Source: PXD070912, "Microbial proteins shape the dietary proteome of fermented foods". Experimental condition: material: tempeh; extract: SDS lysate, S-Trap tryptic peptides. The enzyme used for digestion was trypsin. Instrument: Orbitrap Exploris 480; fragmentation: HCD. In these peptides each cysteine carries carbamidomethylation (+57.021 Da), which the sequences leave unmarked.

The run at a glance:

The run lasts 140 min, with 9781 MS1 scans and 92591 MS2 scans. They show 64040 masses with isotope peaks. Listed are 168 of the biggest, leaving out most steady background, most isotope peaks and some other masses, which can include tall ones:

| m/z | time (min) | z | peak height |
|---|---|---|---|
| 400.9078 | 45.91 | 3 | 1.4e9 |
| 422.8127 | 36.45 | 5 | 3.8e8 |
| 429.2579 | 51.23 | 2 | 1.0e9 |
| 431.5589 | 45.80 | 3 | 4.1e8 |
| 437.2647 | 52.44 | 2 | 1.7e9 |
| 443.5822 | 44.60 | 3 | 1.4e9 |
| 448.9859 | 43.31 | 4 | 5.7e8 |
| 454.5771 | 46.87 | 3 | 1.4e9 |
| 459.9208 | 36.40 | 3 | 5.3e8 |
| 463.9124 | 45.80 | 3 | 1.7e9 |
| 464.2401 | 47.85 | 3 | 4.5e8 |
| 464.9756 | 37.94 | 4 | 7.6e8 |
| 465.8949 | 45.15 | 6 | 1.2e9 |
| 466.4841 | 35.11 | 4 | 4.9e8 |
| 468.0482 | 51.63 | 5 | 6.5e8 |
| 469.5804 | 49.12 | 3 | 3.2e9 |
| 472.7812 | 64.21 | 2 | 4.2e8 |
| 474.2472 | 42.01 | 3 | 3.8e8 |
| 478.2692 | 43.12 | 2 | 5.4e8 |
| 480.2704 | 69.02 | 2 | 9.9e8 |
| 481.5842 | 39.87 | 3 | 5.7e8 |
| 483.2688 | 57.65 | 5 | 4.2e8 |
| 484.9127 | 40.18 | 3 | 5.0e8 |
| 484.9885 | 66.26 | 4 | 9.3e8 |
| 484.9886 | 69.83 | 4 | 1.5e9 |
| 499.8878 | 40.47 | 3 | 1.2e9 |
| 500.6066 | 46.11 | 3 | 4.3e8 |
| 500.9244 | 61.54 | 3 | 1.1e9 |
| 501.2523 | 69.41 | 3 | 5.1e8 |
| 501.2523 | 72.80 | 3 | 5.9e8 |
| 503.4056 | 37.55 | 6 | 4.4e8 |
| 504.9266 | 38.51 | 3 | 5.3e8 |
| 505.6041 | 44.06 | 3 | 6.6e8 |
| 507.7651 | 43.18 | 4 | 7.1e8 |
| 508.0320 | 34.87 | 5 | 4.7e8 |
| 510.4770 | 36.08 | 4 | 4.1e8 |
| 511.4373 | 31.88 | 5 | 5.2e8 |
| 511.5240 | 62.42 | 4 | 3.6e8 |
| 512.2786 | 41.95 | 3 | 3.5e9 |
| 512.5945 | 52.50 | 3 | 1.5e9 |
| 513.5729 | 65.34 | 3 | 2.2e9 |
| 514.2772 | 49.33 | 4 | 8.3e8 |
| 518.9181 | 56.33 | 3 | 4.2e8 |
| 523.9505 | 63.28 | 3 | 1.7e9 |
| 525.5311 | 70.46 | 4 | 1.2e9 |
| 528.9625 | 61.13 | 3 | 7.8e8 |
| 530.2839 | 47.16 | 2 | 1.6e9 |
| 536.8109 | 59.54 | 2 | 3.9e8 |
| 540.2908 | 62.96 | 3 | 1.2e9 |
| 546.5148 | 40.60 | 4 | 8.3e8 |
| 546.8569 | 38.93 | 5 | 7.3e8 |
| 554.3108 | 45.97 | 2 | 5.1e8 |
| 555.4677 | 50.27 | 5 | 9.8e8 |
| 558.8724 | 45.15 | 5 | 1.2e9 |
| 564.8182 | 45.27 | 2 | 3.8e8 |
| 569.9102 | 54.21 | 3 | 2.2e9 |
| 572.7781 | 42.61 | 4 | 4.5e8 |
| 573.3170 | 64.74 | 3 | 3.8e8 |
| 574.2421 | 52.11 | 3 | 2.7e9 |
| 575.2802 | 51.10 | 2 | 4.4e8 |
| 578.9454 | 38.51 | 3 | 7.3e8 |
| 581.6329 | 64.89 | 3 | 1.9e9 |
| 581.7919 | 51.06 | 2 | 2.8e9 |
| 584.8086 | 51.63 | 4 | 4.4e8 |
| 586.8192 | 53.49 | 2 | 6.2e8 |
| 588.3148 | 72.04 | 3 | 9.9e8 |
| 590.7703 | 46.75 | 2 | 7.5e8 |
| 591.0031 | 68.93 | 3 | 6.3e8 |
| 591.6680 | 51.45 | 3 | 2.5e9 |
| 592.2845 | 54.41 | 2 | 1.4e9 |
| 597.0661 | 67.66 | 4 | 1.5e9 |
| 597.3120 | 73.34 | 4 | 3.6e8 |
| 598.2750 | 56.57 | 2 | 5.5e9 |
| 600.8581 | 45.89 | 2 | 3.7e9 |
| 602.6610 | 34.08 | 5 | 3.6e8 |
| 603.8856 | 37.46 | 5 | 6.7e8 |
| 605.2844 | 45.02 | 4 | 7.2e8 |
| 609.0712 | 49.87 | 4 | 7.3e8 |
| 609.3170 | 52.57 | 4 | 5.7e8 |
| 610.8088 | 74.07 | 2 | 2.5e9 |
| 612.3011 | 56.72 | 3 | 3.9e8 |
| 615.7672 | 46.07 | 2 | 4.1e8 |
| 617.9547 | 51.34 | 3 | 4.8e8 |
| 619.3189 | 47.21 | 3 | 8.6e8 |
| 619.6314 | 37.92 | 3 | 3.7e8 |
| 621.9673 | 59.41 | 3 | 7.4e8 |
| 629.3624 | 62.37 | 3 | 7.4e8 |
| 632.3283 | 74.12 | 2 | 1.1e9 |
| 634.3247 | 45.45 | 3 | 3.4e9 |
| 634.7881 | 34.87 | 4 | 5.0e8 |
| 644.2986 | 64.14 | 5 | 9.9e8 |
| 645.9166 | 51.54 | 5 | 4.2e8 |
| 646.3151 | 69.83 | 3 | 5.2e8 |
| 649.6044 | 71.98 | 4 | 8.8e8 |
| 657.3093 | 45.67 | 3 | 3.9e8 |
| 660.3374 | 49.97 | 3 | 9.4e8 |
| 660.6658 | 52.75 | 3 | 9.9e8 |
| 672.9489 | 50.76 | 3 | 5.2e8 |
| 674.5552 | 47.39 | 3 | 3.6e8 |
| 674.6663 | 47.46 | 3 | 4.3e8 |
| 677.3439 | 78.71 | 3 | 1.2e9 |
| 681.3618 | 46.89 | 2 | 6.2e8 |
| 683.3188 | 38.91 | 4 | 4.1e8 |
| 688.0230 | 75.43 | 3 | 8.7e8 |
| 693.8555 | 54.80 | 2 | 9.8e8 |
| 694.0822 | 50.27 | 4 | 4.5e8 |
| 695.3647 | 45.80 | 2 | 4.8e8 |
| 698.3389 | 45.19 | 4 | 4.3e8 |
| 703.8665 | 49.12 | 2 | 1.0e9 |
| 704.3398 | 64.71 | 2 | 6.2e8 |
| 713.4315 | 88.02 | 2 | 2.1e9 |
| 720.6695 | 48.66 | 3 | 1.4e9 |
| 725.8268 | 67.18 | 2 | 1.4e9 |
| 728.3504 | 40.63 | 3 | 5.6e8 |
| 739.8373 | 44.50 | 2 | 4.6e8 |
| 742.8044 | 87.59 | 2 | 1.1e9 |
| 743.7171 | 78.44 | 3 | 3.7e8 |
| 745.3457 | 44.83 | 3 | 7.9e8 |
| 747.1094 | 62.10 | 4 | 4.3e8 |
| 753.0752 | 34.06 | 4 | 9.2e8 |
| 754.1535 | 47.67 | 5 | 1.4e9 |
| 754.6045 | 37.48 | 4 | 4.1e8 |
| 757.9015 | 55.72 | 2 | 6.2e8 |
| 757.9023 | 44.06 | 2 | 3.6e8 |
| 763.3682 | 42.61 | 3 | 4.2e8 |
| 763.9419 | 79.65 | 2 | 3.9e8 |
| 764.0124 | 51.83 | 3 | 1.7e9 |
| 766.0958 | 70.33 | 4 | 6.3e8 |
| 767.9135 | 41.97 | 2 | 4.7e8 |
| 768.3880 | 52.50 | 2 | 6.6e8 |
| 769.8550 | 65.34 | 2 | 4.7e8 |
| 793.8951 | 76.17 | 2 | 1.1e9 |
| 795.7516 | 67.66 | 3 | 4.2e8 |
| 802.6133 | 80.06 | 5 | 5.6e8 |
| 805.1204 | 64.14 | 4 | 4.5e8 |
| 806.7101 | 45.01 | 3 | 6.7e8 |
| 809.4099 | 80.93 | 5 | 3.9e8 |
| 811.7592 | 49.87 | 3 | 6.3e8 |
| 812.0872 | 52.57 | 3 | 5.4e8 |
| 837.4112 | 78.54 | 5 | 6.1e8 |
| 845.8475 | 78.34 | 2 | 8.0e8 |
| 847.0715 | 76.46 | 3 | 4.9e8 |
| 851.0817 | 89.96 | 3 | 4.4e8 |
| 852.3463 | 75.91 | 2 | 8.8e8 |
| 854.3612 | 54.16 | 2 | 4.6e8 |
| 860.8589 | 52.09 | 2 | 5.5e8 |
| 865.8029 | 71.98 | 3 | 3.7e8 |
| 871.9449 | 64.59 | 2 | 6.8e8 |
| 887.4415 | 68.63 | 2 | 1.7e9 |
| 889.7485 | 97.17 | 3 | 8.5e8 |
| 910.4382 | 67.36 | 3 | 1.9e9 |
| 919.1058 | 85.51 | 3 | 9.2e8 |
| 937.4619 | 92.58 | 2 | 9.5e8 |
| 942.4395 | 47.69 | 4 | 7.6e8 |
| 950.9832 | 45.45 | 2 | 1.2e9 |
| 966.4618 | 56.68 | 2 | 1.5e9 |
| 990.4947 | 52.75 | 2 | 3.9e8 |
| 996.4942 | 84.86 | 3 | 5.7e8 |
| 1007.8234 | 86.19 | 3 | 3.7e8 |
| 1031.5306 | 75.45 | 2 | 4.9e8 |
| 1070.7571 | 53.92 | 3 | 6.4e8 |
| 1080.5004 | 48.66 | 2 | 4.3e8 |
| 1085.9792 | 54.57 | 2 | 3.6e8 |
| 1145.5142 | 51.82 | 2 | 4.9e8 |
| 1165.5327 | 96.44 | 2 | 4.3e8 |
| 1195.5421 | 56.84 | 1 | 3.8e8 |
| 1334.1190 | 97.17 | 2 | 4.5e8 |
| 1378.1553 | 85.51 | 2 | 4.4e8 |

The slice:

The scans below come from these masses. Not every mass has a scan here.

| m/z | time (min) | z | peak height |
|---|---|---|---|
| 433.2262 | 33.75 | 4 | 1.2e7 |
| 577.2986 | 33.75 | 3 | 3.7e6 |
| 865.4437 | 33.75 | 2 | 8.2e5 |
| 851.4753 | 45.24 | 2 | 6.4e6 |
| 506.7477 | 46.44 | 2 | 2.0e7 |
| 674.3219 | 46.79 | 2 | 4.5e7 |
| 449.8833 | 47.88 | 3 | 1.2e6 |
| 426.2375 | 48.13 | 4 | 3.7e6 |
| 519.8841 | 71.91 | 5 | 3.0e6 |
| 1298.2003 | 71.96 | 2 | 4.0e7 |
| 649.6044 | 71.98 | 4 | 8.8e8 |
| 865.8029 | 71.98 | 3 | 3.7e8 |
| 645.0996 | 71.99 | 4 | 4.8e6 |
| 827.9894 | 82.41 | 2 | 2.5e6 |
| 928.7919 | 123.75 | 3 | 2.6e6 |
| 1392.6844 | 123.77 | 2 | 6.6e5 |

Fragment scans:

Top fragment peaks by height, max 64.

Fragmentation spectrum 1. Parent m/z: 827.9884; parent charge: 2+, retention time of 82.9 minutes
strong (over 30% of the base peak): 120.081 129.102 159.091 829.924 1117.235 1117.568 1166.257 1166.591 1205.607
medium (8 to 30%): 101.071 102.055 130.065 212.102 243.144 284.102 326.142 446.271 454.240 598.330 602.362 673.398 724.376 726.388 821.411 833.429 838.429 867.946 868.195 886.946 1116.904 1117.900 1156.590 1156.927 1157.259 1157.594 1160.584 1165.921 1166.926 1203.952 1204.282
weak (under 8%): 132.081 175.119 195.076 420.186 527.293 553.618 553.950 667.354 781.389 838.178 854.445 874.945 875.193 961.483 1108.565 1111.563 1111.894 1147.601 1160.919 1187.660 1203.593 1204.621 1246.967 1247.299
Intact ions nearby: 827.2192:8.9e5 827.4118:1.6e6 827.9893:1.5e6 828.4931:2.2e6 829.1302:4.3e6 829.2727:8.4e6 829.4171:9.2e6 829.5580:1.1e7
Assignments: no ion series assigned
Possible sequences: no confident match

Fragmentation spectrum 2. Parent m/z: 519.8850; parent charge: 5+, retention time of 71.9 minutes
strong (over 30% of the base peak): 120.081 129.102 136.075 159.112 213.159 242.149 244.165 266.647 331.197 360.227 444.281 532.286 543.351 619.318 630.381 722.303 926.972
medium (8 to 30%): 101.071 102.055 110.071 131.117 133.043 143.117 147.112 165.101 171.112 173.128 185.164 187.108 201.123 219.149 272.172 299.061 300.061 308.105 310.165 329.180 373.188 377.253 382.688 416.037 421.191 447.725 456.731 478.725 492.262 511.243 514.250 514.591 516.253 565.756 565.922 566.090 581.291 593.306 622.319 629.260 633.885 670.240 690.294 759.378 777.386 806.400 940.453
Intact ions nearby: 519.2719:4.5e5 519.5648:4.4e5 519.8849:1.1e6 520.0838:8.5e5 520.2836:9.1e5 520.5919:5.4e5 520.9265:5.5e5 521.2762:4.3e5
Assignments:
- y1+ +K, 147.11
- y2+ +P, 244.17
- y3+ +S, 331.20
- y4+ +I, 444.28
- y5+ +V, 543.35
- y6+ +S, 630.38
- b2+ +LQ, 242.15
- b3+ +S, 329.18
- b17++, 926.97
- y1-H2O+, 129.10
- immonium Q, 101.07
- immonium E, 102.06
Possible sequences:
1) LQSPDDERKQIVTVEGGLSVISPK: good

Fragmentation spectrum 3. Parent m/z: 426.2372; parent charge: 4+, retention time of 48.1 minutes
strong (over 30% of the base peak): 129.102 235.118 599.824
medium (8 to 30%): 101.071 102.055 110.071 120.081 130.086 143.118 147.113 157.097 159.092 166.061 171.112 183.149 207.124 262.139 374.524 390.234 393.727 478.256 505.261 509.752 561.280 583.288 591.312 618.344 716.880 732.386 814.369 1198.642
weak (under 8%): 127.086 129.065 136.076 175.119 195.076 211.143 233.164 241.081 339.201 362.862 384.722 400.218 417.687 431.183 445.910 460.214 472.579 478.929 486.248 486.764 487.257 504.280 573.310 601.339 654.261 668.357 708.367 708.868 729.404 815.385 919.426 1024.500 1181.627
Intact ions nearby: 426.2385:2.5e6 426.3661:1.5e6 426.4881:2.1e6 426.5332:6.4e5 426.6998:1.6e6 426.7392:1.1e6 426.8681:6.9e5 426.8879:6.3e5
Assignments:
- y1+ +K, 147.11
- y2+ +D, 262.14
- y3+ +K, 390.23
- y4+ +D, 505.26
- y5+ +L, 618.34
- y6+ +N, 732.39
- y10+, 1198.64
- y10++, 599.82
- y10+++, 400.22
- y11++ +H, 668.36
- y12++ +P, 716.88
- y12+++, 478.26
- b2+ +LG, 171.11
- b6+, 601.34
- y1-H2O+, 129.10
- y1-NH3+, 130.09
- y8-NH3++, 486.25
- y10-NH3++, 591.31
- y12-NH3++, 708.37
- a2+, 143.12
- PLQ internal, 339.20
- PHPLQ internal, 573.31
- immonium Q, 101.07
- immonium H, 110.07
- y12-NH3++ isotope, 708.87
Possible sequences:
1) LGVPHPLQQNLDKDK: firm

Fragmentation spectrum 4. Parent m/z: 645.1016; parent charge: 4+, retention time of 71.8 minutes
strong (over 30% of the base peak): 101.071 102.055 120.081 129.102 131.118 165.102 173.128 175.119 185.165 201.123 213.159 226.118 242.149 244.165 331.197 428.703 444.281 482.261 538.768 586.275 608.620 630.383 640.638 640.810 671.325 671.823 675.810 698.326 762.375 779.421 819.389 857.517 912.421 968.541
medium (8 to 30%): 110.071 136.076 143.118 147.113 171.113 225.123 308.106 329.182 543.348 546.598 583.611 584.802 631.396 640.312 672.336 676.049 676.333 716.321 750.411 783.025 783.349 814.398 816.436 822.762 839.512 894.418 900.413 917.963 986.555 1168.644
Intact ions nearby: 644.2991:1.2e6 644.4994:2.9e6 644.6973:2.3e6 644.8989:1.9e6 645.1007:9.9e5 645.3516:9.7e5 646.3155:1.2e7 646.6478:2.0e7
Compared with scan 2, the neutral mass is about 18.01 Da lighter. Shared peaks include scan 2's b2+, b3+, y1+, y2+, y3+, y4+, y5+ and y6+. Shifted by that mass, divided by the ion's charge: scan 2's b17++ to 917.96.
Assignments:
- y1+ +K, 147.11
- y2+ +P, 244.17
- y3+ +S, 331.20
- y4+ +I, 444.28
- y5+ +V, 543.35
- y6+ +S, 630.38
- y9+ +GGL, 857.52
- y10+ +E, 986.56
- y12+ +T[Dehydrated]V, 1168.64
- y21+++, 750.41
- y22+++ +S, 779.42
- b2+ +LQ, 242.15
- b3+ +S, 329.18
- b17++, 917.96
- y1-H2O+, 129.10
- y10-H2O+, 968.54
- b2-NH3+, 225.12
- immonium Q, 101.07
- immonium E, 102.06
Possible sequences:
1) LQSPDDERKQIVT[Dehydrated]VEGGLSVISPK: tentative
2) LQSPDDE[Dehydrated]RKQIVTVEGGLSVISPK: speculative
3) LQSPDDERKQIVTVE[Dehydrated]GGLSVISPK: speculative
4) LQSPD[Dehydrated]DERKQIVTVEGGLSVISPK: speculative
The fragments leave the site open.

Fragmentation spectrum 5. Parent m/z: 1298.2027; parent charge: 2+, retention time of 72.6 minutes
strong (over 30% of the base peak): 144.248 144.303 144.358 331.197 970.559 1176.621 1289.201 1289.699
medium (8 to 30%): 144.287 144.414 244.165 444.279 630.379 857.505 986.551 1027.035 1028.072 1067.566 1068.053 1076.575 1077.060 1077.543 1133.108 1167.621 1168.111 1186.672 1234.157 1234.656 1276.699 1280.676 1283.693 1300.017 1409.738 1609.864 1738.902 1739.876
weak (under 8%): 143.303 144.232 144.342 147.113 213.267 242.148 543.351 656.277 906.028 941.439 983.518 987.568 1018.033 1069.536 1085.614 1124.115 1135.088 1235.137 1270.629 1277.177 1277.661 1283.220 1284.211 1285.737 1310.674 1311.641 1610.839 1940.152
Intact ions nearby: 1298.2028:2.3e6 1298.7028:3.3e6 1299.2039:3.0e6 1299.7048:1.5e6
Same neutral mass as scan 2, in a different charge state. Recurring here: that scan's b2+, y1+, y2+, y3+, y4+, y5+ and y6+.
Assignments:
- y1+ +K, 147.11
- y2+ +P, 244.17
- y3+ +S, 331.20
- y4+ +I, 444.28
- y5+ +V, 543.35
- y6+ +S, 630.38
- y9+ +GGL, 857.51
- y10+ +E, 986.55
- y11+ +V, 1085.61
- y12+ +T, 1186.67
- y13+ +V, 1285.74
- y17++, 906.03
- y18+ +E, 1940.15
- y18++, 970.56
- y19++ +D, 1028.07
- b2+ +LQ, 242.15
- b6+, 656.28
- b8+ +ER, 941.44
- b9+ +K, 1069.54
- b11+ +QI, 1310.67
- b12+ +V, 1409.74
- b14+ +TV, 1609.86
- b15+ +E, 1738.90
- b18++ +GGL, 983.52
- b19++ +S, 1027.04
- b20++ +V, 1076.58
- b21++ +I, 1133.11
- b22++ +S, 1176.62
- y20-NH3++, 1077.06
- b19-H2O++, 1018.03
- b20-H2O++, 1067.57
- b20-NH3++, 1068.05
- b21-H2O++, 1124.12
- b22-H2O++, 1167.62
- b22-NH3++, 1168.11
- p-H2O++, 1289.20
- p-NH3++, 1289.70
Possible sequences:
1) LQSPDDERKQIVTVEGGLSVISPK: firm

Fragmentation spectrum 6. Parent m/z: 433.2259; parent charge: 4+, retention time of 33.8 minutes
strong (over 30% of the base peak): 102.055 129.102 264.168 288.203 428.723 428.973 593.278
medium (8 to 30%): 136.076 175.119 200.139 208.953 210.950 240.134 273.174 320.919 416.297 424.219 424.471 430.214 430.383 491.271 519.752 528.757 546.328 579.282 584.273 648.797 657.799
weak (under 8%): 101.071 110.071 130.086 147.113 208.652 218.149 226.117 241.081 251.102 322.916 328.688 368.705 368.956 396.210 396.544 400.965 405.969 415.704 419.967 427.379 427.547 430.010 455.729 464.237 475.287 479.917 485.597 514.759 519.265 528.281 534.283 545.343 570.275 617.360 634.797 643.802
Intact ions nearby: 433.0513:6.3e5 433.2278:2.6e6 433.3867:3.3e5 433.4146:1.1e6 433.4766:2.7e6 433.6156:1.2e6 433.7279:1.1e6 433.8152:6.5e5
Assignments:
- y1+ +R, 175.12
- y2+ +L, 288.20
- y3+ +K, 416.30
- y3++, 208.65
- y4+ +E, 545.34
- y4++, 273.17
- y11+++, 491.27
- y11++++, 368.71
- y12+++ +E, 534.28
- y12++++, 400.97
- b7++, 464.24
- b8++ +E, 528.76
- b9++ +E, 593.28
- b10++ +E, 657.80
- b12+++ +KL, 519.27
- y3-NH3++, 200.14
- y4-H2O++, 264.17
- y5-H2O++, 328.69
- b2-H2O+, 241.08
- b8-H2O++, 519.75
- b9-H2O++, 584.27
- b10-H2O++, 648.80
- a1+, 102.06
- p-H2O++++, 428.72
- p-NH3++++, 428.97
- immonium Q, 101.07
- y11++++ isotope, 368.96
Possible sequences:
1) EEQRVREEEEKLR: firm

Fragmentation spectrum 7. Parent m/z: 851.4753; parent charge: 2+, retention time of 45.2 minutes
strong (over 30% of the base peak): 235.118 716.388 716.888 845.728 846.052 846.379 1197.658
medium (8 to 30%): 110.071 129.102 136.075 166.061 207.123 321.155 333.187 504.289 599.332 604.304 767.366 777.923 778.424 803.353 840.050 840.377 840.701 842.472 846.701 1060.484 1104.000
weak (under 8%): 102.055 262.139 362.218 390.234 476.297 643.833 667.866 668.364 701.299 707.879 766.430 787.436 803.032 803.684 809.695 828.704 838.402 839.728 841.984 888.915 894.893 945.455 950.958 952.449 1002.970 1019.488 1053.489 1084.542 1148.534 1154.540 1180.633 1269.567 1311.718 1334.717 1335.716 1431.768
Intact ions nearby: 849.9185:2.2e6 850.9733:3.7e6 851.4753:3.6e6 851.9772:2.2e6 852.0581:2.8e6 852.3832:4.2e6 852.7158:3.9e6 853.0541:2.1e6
Assignments:
- y2+ +DK, 262.14
- y3+ +K, 390.23
- y11+, 1334.72
- y11++, 667.87
- y12+ +P, 1431.77
- y12++, 716.39
- b5+, 504.29
- b11+, 1197.66
- b11++, 599.33
- b12+ +N, 1311.72
- b14++ +KD, 777.92
- y1-H2O+, 129.10
- y12-NH3++, 707.88
- b11-NH3+, 1180.63
- a5+, 476.30
- immonium H, 110.07
- y11++ isotope, 668.36
- y12++ isotope, 716.89
- b14++ isotope, 778.42
- y11+ isotope, 1335.72
Possible sequences:
1) LGVPHPLQQNLNKDK via the M+1 peak: good

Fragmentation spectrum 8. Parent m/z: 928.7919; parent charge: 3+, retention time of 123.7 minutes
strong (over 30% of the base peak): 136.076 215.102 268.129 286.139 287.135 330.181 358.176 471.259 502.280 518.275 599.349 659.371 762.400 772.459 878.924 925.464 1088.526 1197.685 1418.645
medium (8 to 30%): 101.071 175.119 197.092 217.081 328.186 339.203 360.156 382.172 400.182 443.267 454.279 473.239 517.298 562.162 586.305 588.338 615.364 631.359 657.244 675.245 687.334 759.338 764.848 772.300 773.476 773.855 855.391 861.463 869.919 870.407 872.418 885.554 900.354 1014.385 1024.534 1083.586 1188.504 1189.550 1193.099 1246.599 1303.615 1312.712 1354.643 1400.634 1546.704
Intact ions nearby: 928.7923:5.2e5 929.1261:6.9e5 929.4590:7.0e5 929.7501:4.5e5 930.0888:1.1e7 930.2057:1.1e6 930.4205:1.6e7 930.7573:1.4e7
Assignments:
- y4+, 517.30
- y5+ +A, 588.34
- y6+ +A, 659.37
- y7+ +I, 772.46
- y8+ +L, 885.55
- y8++, 443.27
- y11+ +PSQ, 1197.69
- y11++, 599.35
- y12+ +D, 1312.71
- y22++, 1193.10
- b2+ +[Acetyl]-AT, 215.10
- b3+ +A, 286.14
- b4+ +N, 400.18
- b7+ +PFD, 759.34
- b8+ +L, 872.42
- y10-NH3+, 1083.59
- b2-H2O+, 197.09
- b3-H2O+, 268.13
- b4-H2O+, 382.17
- b8-NH3+, 855.39
- TAN internal, 287.14
- PFD internal, 360.16
- PFDL internal, 473.24
- immonium Q, 101.07
Possible sequences:
1) [Acetyl]-ATANPFDLLGDDAEDPSQLIAAEQLK: good

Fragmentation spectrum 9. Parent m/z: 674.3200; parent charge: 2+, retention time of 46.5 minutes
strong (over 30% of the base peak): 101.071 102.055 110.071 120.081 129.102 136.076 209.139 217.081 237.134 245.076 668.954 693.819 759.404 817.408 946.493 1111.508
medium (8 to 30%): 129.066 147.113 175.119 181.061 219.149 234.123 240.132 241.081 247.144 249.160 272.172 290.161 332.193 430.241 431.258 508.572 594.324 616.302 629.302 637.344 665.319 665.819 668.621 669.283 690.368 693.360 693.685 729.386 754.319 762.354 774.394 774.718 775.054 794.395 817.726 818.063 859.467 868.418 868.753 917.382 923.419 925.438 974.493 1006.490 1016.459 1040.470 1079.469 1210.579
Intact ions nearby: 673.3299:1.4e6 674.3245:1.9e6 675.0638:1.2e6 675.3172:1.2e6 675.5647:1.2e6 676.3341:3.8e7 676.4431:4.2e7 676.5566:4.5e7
Assignments:
- y1+ +K, 147.11
- y3+ +GQ, 332.19
- y4+ +V, 431.26
- y5+ +Y, 594.32
- y8+ +MAE, 925.44
- y9+ +D, 1040.47
- y10+ +A, 1111.51
- y11+ +V, 1210.58
- b2+ +HV, 237.13
- b7+, 754.32
- b8+ +Y, 917.38
- b9+ +V, 1016.46
- y1-H2O+, 129.10
- b3-H2O+, 290.16
- a2+, 209.14
- p-H2O++, 665.32
- immonium Q, 101.07
- immonium E, 102.06
- immonium H, 110.07
- immonium Y, 136.08
- p-H2O++ isotope, 665.82
Possible sequences:
1) HVADMAEYVGQK: firm

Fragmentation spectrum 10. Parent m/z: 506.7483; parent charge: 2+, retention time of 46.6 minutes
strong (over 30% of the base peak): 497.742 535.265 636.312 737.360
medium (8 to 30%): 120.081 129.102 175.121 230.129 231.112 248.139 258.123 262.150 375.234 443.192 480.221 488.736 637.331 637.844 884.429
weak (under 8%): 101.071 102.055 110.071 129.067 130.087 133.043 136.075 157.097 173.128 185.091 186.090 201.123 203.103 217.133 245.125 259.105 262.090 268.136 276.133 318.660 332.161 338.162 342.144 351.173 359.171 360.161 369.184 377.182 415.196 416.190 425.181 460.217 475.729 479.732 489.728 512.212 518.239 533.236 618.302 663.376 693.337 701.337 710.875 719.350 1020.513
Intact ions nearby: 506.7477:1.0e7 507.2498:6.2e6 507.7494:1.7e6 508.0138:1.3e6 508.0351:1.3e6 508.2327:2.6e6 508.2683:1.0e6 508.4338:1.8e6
Assignments:
- y1+ +R, 175.12
- y2+ +S, 262.15
- y3+ +L, 375.23
- y4+ +C, 535.27
- y4++, 268.14
- y5+ +T, 636.31
- y5++, 318.66
- y6+ +T, 737.36
- y6++, 369.18
- y7+ +F, 884.43
- b2+ +QF, 276.13
- b3+ +T, 377.18
- y2-NH3+, 245.13
- y4-NH3+, 518.24
- y5-H2O+, 618.30
- y6-H2O+, 719.35
- b2-H2O+, 258.12
- b2-NH3+, 259.11
- b3-H2O+, 359.17
- b4-H2O+, 460.22
- a1+, 101.07
- a2+, 248.14
- p-H2O++, 497.74
- LS-CO internal, 173.13
- TT-H2O internal, 185.09
- LS internal, 201.12
- TT internal, 203.10
- immonium F, 120.08
- immonium C(cam), 133.04
Possible sequences:
1) QFTTCLSR: firm

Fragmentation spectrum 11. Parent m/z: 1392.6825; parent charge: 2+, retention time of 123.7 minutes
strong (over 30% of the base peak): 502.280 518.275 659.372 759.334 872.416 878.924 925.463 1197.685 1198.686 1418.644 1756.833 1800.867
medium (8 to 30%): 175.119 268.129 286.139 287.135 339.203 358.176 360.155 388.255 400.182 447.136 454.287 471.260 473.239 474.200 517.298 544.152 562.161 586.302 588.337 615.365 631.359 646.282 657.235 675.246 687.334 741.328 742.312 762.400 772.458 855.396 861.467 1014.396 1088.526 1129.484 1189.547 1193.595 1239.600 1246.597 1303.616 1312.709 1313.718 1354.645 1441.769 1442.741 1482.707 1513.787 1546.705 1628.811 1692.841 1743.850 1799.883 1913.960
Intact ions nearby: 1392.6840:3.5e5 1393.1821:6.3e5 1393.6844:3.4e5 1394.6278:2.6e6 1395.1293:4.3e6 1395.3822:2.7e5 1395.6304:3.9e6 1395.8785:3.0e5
The same neutral mass as scan 8, at another charge and at about the same time. Shared peaks include that scan's b7+, b8+, y4+, y5+, y6+, y7+, y11+ and y12+.
Assignments:
- y3+ +QLK, 388.26
- y4+ +E, 517.30
- y5+ +A, 588.34
- y6+ +A, 659.37
- y7+ +I, 772.46
- y11+, 1197.69
- y12+ +D, 1312.71
- y13+ +E, 1441.77
- y17+, 1799.88
- b3+ +[Acetyl]-ATA, 286.14
- b4+ +N, 400.18
- b7+ +PFD, 759.33
- b8+ +L, 872.42
- b3-H2O+, 268.13
- b7-H2O+, 741.33
- b7-NH3+, 742.31
- b8-NH3+, 855.40
- TAN internal, 287.14
- PFD internal, 360.16
- PFDL internal, 473.24
- NPFD internal, 474.20
- y11+ isotope, 1198.69
- y12+ isotope, 1313.72
Possible sequences:
1) [Acetyl]-ATANPFDLLGDDAEDPSQLIAAEQLK: firm

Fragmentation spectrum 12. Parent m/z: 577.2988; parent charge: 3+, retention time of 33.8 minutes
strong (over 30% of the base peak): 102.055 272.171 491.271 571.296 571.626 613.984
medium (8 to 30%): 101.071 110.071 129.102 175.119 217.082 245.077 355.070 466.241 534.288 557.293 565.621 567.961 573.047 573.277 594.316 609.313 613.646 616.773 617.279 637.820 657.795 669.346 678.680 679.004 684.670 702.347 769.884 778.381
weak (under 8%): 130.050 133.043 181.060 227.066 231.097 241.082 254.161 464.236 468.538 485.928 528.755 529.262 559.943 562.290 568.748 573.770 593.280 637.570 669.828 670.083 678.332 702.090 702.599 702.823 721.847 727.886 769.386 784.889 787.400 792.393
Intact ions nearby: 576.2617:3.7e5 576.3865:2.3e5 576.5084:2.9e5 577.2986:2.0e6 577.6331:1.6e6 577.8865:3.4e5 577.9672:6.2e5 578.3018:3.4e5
Same neutral mass as scan 6, in a different charge state and at about the same time. Shared peaks include scan 6's b7++, b8++, b9++, b10++, y1+, y11+++ and y12+++.
Assignments:
- y1+ +R, 175.12
- y9++, 594.32
- y11+++ +QR, 491.27
- y12+++ +E, 534.29
- b7++, 464.24
- b8++ +E, 528.76
- b9++ +E, 593.28
- b10++ +E, 657.80
- b11++ +K, 721.85
- b12++ +L, 778.38
- y11-NH3++, 727.89
- b2-H2O+, 241.08
- b12-H2O++, 769.39
- b12-NH3++, 769.88
- a1+, 102.06
- a2+, 231.10
- p-H2O+++, 571.30
- p-NH3+++, 571.63
- immonium Q, 101.07
Possible sequences:
1) EEQRVREEEEKLR: firm

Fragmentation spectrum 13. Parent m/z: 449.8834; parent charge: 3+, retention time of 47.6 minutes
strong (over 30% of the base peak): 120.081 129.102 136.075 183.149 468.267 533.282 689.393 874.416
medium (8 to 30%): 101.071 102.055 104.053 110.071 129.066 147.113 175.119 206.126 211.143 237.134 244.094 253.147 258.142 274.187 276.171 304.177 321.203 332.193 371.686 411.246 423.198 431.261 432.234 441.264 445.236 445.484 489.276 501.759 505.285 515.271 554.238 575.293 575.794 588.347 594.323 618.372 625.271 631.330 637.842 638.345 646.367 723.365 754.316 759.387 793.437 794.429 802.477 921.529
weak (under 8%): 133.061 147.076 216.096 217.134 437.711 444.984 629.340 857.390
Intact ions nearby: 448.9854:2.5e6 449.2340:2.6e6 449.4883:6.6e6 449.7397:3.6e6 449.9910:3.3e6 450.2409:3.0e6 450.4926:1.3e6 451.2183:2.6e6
The same neutral mass as scan 9, at another charge. The peaks in common include scan 9's b2+, b7+, y1+, y3+, y4+ and y5+.
Assignments:
- y1+ +K, 147.11
- y3+ +GQ, 332.19
- y4+ +V, 431.26
- y5+ +Y, 594.32
- y6+ +E, 723.37
- b2+ +HV, 237.13
- b4+ +AD, 423.20
- b5+ +M, 554.24
- b6+ +A, 625.27
- b7+ +E, 754.32
- y1-H2O+, 129.10
- y2-NH3+, 258.14
- immonium Q, 101.07
- immonium E, 102.06
- immonium M, 104.05
- immonium H, 110.07
- immonium Y, 136.08
Possible sequences:
1) HVADMAEYVGQK: firm

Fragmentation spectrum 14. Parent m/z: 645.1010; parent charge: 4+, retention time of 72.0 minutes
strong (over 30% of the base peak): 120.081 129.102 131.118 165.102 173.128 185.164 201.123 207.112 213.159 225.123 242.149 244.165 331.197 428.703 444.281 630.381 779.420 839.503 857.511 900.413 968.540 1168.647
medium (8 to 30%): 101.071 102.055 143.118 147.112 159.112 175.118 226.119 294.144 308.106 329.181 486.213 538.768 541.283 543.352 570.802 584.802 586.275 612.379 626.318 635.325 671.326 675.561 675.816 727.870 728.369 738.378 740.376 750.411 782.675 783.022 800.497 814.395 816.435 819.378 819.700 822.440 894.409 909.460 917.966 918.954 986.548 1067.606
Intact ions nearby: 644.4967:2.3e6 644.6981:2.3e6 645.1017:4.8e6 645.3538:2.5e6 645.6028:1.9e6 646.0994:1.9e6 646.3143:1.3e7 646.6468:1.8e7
Assignments:
- y1+ +K, 147.11
- y2+ +P, 244.17
- y3+ +S, 331.20
- y4+ +I, 444.28
- y5+ +V, 543.35
- y6+ +S, 630.38
- y9+ +GGL, 857.51
- y10+ +E, 986.55
- y12+ +T[Dehydrated]V, 1168.65
- y21+++, 750.41
- y22+++ +S, 779.42
- b2+ +LQ, 242.15
- b3+ +S, 329.18
- b17++, 917.97
- y1-H2O+, 129.10
- y9-H2O+, 839.50
- y10-H2O+, 968.54
- y11-H2O+, 1067.61
- b2-NH3+, 225.12
- b13-NH3++, 738.38
- b17-NH3++, 909.46
- LS-CO internal, 173.13
- IV-CO internal, 185.16
- LS internal, 201.12
- IV internal, 213.16
- immonium Q, 101.07
- immonium E, 102.06
Possible sequences:
1) LQSPDDERKQIVT[Dehydrated]VEGGLSVISPK: speculative
2) LQSPDDERKQIVTVE[Dehydrated]GGLSVISPK: speculative
3) LQSPDDE[Dehydrated]RKQIVTVEGGLSVISPK: speculative
The fragments leave the site open.

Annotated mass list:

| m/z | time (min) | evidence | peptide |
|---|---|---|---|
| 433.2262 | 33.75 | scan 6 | EEQRVREEEEKLR |
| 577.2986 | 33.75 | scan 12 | EEQRVREEEEKLR |
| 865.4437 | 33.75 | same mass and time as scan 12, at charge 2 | EEQRVREEEEKLR |
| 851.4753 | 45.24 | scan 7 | LGVPHPLQQNLNKDK via the M+1 peak |
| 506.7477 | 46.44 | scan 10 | QFTTCLSR |
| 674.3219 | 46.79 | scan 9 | HVADMAEYVGQK |
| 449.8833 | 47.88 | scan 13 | HVADMAEYVGQK |
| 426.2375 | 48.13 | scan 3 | LGVPHPLQQNLDKDK |
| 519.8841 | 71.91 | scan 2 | LQSPDDERKQIVTVEGGLSVISPK |
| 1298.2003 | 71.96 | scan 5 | LQSPDDERKQIVTVEGGLSVISPK |
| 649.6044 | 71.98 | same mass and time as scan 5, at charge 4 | LQSPDDERKQIVTVEGGLSVISPK |
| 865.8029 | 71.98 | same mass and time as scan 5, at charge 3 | LQSPDDERKQIVTVEGGLSVISPK |
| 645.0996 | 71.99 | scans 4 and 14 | LQSPDDERKQIVT[Dehydrated]VEGGLSVISPK (uncertain) |
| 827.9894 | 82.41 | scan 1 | unknown |
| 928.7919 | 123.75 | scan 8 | [Acetyl]-ATANPFDLLGDDAEDPSQLIAAEQLK |
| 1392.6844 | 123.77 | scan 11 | [Acetyl]-ATANPFDLLGDDAEDPSQLIAAEQLK |